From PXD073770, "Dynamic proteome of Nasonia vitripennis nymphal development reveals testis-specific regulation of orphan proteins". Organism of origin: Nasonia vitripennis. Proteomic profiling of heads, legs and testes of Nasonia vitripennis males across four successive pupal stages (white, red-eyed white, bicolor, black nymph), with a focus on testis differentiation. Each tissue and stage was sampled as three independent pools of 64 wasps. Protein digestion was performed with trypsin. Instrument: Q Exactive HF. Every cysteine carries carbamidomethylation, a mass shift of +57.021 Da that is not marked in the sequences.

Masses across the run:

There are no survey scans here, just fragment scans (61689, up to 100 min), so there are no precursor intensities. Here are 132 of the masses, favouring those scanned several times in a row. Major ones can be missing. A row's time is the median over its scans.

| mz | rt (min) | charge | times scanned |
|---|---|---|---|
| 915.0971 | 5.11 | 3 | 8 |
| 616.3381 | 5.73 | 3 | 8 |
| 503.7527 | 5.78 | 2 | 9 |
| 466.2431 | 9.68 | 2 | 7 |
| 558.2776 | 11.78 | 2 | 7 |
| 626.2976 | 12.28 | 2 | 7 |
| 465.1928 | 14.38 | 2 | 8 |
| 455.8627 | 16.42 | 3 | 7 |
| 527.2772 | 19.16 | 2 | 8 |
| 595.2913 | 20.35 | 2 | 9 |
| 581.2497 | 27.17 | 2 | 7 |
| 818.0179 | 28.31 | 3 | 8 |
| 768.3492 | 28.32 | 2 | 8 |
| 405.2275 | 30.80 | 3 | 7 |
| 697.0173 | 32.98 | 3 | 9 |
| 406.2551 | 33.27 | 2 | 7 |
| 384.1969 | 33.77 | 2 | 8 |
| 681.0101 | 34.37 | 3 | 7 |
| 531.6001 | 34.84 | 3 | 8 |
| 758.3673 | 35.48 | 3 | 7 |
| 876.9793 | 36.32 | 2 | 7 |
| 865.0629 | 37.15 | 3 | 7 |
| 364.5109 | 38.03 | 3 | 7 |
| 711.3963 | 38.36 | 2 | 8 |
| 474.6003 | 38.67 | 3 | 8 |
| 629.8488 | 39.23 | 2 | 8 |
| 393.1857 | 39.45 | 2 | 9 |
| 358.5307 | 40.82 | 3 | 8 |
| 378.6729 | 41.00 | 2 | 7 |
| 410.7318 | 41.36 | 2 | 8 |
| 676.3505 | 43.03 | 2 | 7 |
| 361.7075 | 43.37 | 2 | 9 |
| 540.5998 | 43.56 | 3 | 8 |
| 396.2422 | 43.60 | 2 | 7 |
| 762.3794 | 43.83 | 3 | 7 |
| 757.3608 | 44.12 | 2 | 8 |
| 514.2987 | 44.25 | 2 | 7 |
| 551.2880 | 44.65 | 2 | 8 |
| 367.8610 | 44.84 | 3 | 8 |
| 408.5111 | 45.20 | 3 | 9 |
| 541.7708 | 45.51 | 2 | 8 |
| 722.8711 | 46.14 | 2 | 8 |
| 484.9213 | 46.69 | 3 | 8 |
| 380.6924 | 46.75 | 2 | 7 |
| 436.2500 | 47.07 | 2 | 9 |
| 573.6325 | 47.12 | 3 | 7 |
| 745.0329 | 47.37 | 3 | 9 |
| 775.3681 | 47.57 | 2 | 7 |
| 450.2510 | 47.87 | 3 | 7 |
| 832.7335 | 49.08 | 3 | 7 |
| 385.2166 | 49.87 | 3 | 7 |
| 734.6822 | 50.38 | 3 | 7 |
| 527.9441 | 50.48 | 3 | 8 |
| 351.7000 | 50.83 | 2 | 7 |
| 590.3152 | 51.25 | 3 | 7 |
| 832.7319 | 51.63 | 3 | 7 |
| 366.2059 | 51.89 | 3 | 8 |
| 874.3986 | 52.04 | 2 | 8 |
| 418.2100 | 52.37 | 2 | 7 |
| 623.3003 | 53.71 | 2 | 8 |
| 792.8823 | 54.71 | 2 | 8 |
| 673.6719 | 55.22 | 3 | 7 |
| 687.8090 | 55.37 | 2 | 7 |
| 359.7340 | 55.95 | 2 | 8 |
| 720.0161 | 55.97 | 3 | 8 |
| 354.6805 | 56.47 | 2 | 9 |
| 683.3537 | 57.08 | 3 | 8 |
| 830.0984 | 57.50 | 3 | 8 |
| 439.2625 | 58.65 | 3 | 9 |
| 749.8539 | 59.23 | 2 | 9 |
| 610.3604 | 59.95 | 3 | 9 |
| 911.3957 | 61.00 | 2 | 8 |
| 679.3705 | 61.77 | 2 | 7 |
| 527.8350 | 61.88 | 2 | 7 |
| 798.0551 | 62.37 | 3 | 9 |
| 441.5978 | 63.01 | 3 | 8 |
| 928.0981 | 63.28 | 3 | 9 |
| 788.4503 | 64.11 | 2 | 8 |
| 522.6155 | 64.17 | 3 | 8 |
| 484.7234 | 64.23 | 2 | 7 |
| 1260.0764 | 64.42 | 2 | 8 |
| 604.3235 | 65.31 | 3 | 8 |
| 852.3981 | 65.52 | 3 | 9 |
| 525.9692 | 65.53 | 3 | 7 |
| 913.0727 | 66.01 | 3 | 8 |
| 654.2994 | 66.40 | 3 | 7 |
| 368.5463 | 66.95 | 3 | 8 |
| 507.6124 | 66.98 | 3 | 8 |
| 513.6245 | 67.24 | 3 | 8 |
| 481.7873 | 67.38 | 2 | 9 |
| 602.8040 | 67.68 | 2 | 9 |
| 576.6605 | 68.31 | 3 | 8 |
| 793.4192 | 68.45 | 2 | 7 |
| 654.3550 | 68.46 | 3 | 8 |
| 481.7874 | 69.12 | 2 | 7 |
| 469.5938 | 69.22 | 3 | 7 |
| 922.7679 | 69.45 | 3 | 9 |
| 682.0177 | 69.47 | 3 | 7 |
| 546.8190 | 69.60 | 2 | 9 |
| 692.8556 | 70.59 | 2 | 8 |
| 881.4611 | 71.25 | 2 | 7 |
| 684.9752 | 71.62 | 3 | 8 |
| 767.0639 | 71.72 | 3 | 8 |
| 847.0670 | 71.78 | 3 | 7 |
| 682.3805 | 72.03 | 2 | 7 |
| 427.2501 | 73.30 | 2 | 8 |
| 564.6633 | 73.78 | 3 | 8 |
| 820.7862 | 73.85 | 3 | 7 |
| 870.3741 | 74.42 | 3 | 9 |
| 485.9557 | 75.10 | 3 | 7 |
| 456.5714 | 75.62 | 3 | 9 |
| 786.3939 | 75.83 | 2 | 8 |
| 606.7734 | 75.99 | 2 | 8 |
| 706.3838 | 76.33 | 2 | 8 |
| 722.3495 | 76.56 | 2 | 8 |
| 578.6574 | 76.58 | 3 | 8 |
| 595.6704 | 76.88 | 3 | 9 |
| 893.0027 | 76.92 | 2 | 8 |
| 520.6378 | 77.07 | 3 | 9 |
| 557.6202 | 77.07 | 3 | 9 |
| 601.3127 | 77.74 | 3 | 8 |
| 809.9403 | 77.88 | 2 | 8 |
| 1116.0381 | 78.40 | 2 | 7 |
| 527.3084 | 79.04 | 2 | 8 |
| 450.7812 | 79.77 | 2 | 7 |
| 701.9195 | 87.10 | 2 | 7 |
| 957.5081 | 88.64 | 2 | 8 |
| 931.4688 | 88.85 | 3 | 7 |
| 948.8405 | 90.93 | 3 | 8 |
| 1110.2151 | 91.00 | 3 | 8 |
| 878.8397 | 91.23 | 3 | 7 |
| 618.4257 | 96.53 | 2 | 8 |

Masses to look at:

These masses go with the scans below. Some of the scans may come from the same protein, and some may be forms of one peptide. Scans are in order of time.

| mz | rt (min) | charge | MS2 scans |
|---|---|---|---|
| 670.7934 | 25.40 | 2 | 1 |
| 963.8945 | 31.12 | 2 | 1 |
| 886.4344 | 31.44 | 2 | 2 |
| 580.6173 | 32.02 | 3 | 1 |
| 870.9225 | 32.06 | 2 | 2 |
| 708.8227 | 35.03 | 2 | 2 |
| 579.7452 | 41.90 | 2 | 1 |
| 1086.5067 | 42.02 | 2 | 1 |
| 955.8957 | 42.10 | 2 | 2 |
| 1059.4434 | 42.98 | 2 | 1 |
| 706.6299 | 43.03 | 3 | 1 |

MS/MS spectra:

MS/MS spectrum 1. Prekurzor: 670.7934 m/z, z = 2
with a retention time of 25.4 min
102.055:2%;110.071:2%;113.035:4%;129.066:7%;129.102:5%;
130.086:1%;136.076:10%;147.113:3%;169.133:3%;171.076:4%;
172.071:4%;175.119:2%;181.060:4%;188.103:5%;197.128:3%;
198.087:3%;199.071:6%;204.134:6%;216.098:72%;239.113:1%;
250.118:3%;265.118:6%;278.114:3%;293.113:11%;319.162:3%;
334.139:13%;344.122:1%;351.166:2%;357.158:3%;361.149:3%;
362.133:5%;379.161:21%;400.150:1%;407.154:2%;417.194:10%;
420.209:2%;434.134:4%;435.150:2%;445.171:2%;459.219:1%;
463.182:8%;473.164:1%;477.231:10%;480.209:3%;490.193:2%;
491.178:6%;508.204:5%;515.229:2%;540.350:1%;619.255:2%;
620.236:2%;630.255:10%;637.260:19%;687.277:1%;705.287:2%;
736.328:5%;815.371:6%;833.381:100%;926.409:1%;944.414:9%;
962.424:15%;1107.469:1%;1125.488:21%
Interpretation: TNYEPVCGTDGK, confident
Protein: Kazal-like domain-containing protein (A0A7M7QMC3)
What each peak is:
mz,ion
102.055,immonium E
129.102,y1-H2O
130.086,y1-NH3
136.076,immonium Y
147.113,y1
169.133,PV-CO internal
188.103,a2
197.128,PV internal
198.087,b2-H2O
199.071,b2-NH3
204.134,y2
216.098,b2
250.118,NY-CO internal
265.118,YE-CO internal
278.114,NY internal
293.113,YE internal
319.162,y3
351.166,a3
357.158,PVC internal
361.149,b3-H2O
362.133,b3-NH3
379.161,b3
407.154,NYE internal
417.194,y8++
420.209,y4
434.134,CGTD internal
459.219,y5-H2O
477.231,y5
480.209,a4
490.193,b4-H2O
491.178,b4-NH3
508.204,b4
515.229,PVCGT internal
619.255,y6-H2O
620.236,y6-NH3
630.255,PVCGTD internal
637.260,y6
736.328,y7
815.371,y8-H2O
833.381,y8
944.414,y9-H2O
962.424,y9
1107.469,y10-H2O
1125.488,y10

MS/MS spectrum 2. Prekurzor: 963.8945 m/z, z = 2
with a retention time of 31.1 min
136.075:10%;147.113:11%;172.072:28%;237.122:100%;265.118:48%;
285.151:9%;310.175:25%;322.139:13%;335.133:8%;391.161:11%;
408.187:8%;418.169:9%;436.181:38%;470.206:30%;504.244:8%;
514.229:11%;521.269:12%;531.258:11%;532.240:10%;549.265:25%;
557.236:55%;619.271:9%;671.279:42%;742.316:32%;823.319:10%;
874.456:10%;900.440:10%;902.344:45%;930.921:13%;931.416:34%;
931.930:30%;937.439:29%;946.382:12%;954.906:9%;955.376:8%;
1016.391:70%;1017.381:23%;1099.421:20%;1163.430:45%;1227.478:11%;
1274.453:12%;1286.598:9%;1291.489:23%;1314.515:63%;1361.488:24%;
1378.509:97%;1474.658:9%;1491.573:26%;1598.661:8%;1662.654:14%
Interpretation: TYGNLSQM[+15.9949]NCANSCYK, confident
Protein: Kazal-like domain-containing protein (A0A7M7QMC3)
What each peak is:
mz,ion
136.075,immonium Y
147.113,y1
172.072,GN internal
237.122,a2
265.118,b2
310.175,y2
322.139,b3
335.133,YGN internal
408.187,a4
418.169,b4-H2O
436.181,b4
470.206,y3
521.269,a5
531.258,b5-H2O
532.240,b5-NH3
549.265,b5
557.236,y4
619.271,b6-NH3
671.279,y5
742.316,y6
823.319,y14-NH3++
902.344,y7
955.376,precursor-NH3++
1016.391,y8
1099.421,y9-CH4SO
1163.430,y9
1227.478,y10-CH4SO
1274.453,y10-NH3
1291.489,y10
1314.515,y11-CH4SO
1361.488,y11-NH3
1378.509,y11
1598.661,y14-CH4SO
1662.654,y14

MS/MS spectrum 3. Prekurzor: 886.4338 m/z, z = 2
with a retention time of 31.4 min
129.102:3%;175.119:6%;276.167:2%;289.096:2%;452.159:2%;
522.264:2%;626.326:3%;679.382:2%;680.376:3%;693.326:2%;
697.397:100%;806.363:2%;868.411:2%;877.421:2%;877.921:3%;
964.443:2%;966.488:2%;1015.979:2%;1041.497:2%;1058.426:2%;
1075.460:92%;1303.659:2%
Interpretation: CQYPTRPGDPPLSQR, probable
Protein: Kazal-like domain-containing protein (A0A7M7QMC3)
What each peak is:
mz,ion
175.119,y1
289.096,b2
452.159,b3
679.382,y6-H2O
680.376,y6-NH3
697.397,y6
806.363,b6
877.421,precursor-H2O++
877.921,precursor-NH3++
1058.426,b9-NH3
1075.460,b9

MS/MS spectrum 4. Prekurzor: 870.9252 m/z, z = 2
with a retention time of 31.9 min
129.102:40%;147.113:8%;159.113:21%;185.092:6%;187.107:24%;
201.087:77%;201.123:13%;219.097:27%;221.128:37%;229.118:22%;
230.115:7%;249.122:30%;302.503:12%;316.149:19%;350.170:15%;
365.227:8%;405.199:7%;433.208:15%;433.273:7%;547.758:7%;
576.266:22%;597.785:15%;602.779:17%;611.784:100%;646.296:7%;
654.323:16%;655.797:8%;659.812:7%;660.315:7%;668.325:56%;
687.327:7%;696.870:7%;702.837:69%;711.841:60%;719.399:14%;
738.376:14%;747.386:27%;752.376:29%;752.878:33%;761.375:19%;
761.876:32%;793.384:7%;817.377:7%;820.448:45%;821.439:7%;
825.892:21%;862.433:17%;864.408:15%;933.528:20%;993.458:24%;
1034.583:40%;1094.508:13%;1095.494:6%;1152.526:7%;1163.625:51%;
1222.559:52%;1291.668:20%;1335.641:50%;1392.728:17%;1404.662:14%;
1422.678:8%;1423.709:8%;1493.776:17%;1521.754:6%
Interpretation: KVHNGPCAETGAISVEA selected as M+1, confident
Protein: Kazal-like domain-containing protein (A0A7M7QMC3)
What each peak is:
mz,ion
159.113,SV-CO internal
187.107,SV internal
201.087,y2-H2O
201.123,IS internal
219.097,y2
229.118,VE internal
230.115,TGA internal
316.149,SVE internal
365.227,b3
405.199,y4
547.758,b10++
576.266,b11++
602.779,b12-H2O++
611.784,b12++
659.812,b13-NH3++
660.315,b13-NH3++ 13C
668.325,b13++
702.837,b14-H2O++
711.841,b14++
747.386,y8
752.376,b15-H2O++
752.878,b15-H2O++ 13C
761.375,b15++
761.876,b15++ 13C
793.384,b7
817.377,b16-NH3++
825.892,b16++
864.408,b8
993.458,b9
1094.508,b10
1222.559,b12
1335.641,b13
1404.662,b14-H2O
1422.678,b14
1521.754,b15

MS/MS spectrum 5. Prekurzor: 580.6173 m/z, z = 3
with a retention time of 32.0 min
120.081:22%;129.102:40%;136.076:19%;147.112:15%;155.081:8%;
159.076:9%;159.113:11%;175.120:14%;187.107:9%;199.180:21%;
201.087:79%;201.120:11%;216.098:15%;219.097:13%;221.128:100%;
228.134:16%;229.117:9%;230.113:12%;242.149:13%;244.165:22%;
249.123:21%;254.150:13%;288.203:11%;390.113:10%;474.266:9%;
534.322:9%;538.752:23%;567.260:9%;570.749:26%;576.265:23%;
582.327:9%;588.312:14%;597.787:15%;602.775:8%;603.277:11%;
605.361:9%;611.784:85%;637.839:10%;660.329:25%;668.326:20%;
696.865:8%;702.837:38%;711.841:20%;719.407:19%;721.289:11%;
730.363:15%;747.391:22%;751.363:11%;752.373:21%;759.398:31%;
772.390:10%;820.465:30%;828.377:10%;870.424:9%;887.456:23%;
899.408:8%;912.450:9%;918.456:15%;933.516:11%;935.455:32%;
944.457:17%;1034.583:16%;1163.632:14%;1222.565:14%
Interpretation: KVHNGPCAETGAISVEA, probable
Protein: Kazal-like domain-containing protein (A0A7M7QMC3)
What each peak is:
mz,ion
201.087,y2-H2O
219.097,y2
230.113,TGA internal
242.149,GAI internal
538.752,b10-H2O++
567.260,b11-H2O++
576.265,b11++
602.775,b12-H2O++
603.277,b12-NH3++
611.784,b12++
668.326,b13++
702.837,b14-H2O++
711.841,b14++
747.391,y8
752.373,b15-H2O++
870.424,precursor++
1222.565,b12

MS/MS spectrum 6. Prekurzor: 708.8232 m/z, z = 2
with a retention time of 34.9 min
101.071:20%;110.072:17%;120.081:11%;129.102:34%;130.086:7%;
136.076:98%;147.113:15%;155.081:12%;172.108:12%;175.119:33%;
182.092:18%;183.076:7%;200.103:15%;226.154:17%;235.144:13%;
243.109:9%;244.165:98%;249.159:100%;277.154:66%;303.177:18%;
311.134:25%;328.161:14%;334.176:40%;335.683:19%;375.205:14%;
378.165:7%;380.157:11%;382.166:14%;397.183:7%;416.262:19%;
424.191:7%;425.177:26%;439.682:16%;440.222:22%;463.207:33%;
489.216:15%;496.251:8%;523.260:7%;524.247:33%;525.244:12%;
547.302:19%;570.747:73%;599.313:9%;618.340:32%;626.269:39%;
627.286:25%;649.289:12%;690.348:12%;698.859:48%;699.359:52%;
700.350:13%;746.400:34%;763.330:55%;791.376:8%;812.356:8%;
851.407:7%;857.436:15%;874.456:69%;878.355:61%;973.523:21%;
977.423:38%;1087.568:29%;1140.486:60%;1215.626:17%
Interpretation: YIYVDHYGACR, confident
Protein: Kazal-like domain-containing protein (A0A7M7QMC3)
What each peak is:
mz,ion
110.072,immonium H
136.076,immonium Y
175.119,y1
249.159,a2
277.154,b2
378.165,YVD internal
382.166,y6++
439.682,y7++
440.222,b3
463.207,y4
489.216,y8++
570.747,y9++
626.269,y5
627.286,y10++
763.330,y6
791.376,b6
878.355,y7
977.423,y8
1140.486,y9

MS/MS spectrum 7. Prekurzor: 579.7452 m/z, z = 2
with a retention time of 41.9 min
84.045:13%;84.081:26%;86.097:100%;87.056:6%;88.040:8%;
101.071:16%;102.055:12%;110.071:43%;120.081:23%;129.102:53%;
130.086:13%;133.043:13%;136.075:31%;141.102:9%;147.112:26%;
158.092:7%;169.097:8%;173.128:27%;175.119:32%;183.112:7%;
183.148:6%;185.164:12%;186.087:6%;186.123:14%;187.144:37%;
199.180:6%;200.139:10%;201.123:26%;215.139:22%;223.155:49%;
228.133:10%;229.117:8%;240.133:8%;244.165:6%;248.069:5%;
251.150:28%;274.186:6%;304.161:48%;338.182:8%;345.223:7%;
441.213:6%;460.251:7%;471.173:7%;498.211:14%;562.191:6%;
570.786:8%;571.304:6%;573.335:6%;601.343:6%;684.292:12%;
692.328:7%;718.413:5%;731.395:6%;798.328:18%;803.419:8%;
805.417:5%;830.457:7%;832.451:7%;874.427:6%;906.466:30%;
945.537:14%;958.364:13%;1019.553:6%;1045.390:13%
Interpretation: LSCNWCYR, confident
Protein: Kazal-like domain-containing protein (A0A7M7QMC3)
What each peak is:
mz,ion
86.097,immonium L/I
87.056,immonium N
133.043,immonium C(cam)
136.075,immonium Y
158.092,y1-NH3
173.128,a2
175.119,y1
183.112,b2-H2O
201.123,b2
338.182,y2
471.173,y6-NH3++
498.211,y3
684.292,y4
798.328,y5
958.364,y6
1045.390,y7

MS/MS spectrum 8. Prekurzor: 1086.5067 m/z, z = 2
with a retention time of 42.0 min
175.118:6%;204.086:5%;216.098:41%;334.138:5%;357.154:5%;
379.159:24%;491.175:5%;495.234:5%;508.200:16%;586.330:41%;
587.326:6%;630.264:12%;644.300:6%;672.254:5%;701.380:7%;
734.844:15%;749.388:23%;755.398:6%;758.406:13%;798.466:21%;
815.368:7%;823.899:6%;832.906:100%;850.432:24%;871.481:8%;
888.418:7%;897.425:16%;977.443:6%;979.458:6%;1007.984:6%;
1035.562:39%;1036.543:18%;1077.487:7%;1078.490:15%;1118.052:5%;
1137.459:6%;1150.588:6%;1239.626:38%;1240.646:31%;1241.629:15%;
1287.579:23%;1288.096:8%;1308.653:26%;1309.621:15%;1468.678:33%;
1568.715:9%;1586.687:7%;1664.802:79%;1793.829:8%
Relative to scan 1, the neutral mass is about 831.43 Da heavier. Shared peaks include that scan's b2, b3 and b4. Moved by the same mass: scan 1's y2 to 1035.562 (y9 here), y3 to 1150.588 (y10 here), y5 to 1308.653 (y12 here), y6 to 1468.678 (y13 here), y8 to 1664.802 (y15 here).
Interpretation: TNYEPVCGTDGKTYPNLSR, confident
Protein: Kazal-like domain-containing protein (A0A7M7QMC3)
What each peak is:
mz,ion
175.118,y1
216.098,b2
379.159,b3
491.175,b4-NH3
508.200,b4
586.330,y5
734.844,y13++
749.388,y6
823.899,y15-H2O++
832.906,y15++
850.432,y7
888.418,y16-H2O++
897.425,y16++
1035.562,y9
1077.487,precursor-H2O++
1137.459,b10
1150.588,y10
1308.653,y12
1468.678,y13
1586.687,b14
1664.802,y15
1793.829,y16

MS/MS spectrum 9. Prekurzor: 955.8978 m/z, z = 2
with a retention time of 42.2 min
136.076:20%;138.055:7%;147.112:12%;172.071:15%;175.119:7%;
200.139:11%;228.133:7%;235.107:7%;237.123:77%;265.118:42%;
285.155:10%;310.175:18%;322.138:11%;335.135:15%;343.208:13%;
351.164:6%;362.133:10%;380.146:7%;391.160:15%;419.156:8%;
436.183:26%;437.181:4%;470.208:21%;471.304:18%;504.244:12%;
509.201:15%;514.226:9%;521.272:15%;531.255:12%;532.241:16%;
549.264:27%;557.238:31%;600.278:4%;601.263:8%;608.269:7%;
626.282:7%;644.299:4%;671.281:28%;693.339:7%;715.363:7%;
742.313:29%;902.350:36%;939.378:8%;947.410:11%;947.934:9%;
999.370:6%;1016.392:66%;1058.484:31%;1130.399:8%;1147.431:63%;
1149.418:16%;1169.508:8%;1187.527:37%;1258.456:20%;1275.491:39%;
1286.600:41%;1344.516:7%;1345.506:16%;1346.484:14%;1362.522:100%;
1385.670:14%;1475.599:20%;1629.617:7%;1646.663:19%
Compared with scan 2, the neutral mass is about 15.99 Da lighter. Recurring here: scan 2's y1, y2, y3, y4, y5, y6, y7 and y8. Shifted by that mass: scan 2's y9 to 1147.431, y10 to 1275.491, y11 to 1362.522, y14 to 1646.663.
Interpretation: TYGNLSQMNCANSCYK, confident
Protein: Kazal-like domain-containing protein (A0A7M7QMC3)
What each peak is:
mz,ion
136.076,immonium Y
147.112,y1
172.071,GN internal
200.139,NL-CO internal
228.133,NL internal
237.123,a2
265.118,b2
285.155,GNL internal
310.175,y2
322.138,b3
335.135,YGN internal
419.156,b4-NH3
436.183,b4
470.208,y3
521.272,a5
531.255,b5-H2O
532.241,b5-NH3
549.264,b5
557.238,y4
671.281,y5
742.313,y6
902.350,y7
999.370,y8-NH3
1016.392,y8
1130.399,y9-NH3
1147.431,y9
1258.456,y10-NH3
1275.491,y10
1344.516,y11-H2O
1345.506,y11-NH3
1362.522,y11
1475.599,y12
1646.663,y14

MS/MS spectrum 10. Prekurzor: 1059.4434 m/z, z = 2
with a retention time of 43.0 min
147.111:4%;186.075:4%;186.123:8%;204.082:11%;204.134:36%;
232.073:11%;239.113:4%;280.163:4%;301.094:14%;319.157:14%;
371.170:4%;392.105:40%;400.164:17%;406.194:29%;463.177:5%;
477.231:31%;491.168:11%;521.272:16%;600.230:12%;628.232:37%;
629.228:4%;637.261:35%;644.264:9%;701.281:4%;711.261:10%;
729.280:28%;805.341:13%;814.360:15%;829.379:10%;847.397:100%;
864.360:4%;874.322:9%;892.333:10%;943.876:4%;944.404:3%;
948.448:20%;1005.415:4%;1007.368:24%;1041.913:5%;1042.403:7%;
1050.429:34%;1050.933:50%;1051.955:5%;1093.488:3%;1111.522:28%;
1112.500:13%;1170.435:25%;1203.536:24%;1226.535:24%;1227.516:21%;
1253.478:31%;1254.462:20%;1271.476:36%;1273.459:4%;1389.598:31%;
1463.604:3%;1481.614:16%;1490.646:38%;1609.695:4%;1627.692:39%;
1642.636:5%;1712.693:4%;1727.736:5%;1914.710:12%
Interpretation: CACVHTYDYTPLCASDGK, confident
Protein: Kazal-like domain-containing protein (A0A7M7QMC3)
What each peak is:
mz,ion
147.111,y1
186.123,y2-H2O
204.082,a2
204.134,y2
232.073,b2
239.113,HT internal
319.157,y3
392.105,b3
406.194,y4
463.177,a4
477.231,y5
491.168,b4
628.232,b5
637.261,y6
701.281,a6
711.261,b6-H2O
729.280,b6
805.341,y14-H2O++
814.360,y14++
829.379,y8-H2O
847.397,y8
874.322,b7-H2O
892.333,b7
948.448,y9
1007.368,b8
1050.429,precursor-H2O++
1050.933,precursor-NH3++
1093.488,y10-H2O
1111.522,y10
1170.435,b9
1226.535,y11
1253.478,b10-H2O
1271.476,b10
1389.598,y12
1463.604,b12-H2O
1481.614,b12
1490.646,y13
1609.695,y14-H2O
1627.692,y14
1712.693,b14
1914.710,b16

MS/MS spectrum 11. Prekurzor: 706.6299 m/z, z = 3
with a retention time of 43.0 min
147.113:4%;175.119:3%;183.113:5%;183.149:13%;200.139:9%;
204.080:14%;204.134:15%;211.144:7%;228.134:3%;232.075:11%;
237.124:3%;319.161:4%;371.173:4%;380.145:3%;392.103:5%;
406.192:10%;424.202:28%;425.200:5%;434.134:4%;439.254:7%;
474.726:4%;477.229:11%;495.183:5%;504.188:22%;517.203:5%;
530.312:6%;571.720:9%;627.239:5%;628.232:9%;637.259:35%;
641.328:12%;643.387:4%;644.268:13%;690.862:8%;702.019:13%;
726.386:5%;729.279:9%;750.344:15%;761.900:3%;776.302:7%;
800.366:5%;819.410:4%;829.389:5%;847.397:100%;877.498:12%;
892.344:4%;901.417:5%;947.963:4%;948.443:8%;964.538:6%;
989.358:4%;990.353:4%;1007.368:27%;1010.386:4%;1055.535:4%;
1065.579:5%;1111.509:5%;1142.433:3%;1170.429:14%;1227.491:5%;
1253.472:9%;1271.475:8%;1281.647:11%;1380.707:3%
Same neutral mass as scan 10, at another charge and at about the same time. The peaks in common include that scan's y2, y3, y4, y5, y6, y8, y9 and y10.
Interpretation: CACVHTYDYTPLCASDGK, confident
Protein: Kazal-like domain-containing protein (A0A7M7QMC3)
What each peak is:
mz,ion
147.113,y1
183.149,PL-CO internal
204.080,a2
204.134,y2
211.144,PL internal
232.075,b2
319.161,y3
371.173,PLC internal
380.145,TYD internal
392.103,b3
406.192,y4
424.202,y8++
434.134,CASD internal
474.726,y9++
477.229,y5
495.183,b8-H2O++
504.188,b8++
517.203,HTYD internal
627.239,b10-H2O++
628.232,b5
637.259,y6
644.268,PLCASD internal
729.279,b6
750.344,y7
829.389,y8-H2O
847.397,y8
892.344,b7
948.443,y9
989.358,b8-H2O
990.353,b8-H2O 13C
1007.368,b8
1111.509,y10
1142.433,a9
1170.429,b9
1253.472,b10-H2O
1271.475,b10

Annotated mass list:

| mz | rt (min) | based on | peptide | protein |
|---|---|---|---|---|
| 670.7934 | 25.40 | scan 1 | TNYEPVCGTDGK | Kazal-like domain-containing protein (A0A7M7QMC3) |
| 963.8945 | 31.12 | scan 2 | TYGNLSQM[+15.9949]NCANSCYK | Kazal-like domain-containing protein (A0A7M7QMC3) |
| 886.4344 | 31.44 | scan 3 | CQYPTRPGDPPLSQR | Kazal-like domain-containing protein (A0A7M7QMC3) |
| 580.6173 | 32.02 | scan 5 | KVHNGPCAETGAISVEA | Kazal-like domain-containing protein (A0A7M7QMC3) |
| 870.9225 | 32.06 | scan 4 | KVHNGPCAETGAISVEA selected as M+1 | Kazal-like domain-containing protein (A0A7M7QMC3) |
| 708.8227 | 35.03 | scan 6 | YIYVDHYGACR | Kazal-like domain-containing protein (A0A7M7QMC3) |
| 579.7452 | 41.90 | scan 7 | LSCNWCYR | Kazal-like domain-containing protein (A0A7M7QMC3) |
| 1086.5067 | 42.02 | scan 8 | TNYEPVCGTDGKTYPNLSR | Kazal-like domain-containing protein (A0A7M7QMC3) |
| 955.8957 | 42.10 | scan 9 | TYGNLSQMNCANSCYK | Kazal-like domain-containing protein (A0A7M7QMC3) |
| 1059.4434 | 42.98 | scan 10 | CACVHTYDYTPLCASDGK | Kazal-like domain-containing protein (A0A7M7QMC3) |
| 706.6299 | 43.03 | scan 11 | CACVHTYDYTPLCASDGK | Kazal-like domain-containing protein (A0A7M7QMC3) |

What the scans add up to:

- Scans 1, 2, 3, 4, 5, 6, 7, 8, 9, 10 and 11: 8 peptides of Kazal-like domain-containing protein (A0A7M7QMC3). These scans cover residues 949-975, 977-987, 1172-1220 and 1225-1241 of its 1241 residues.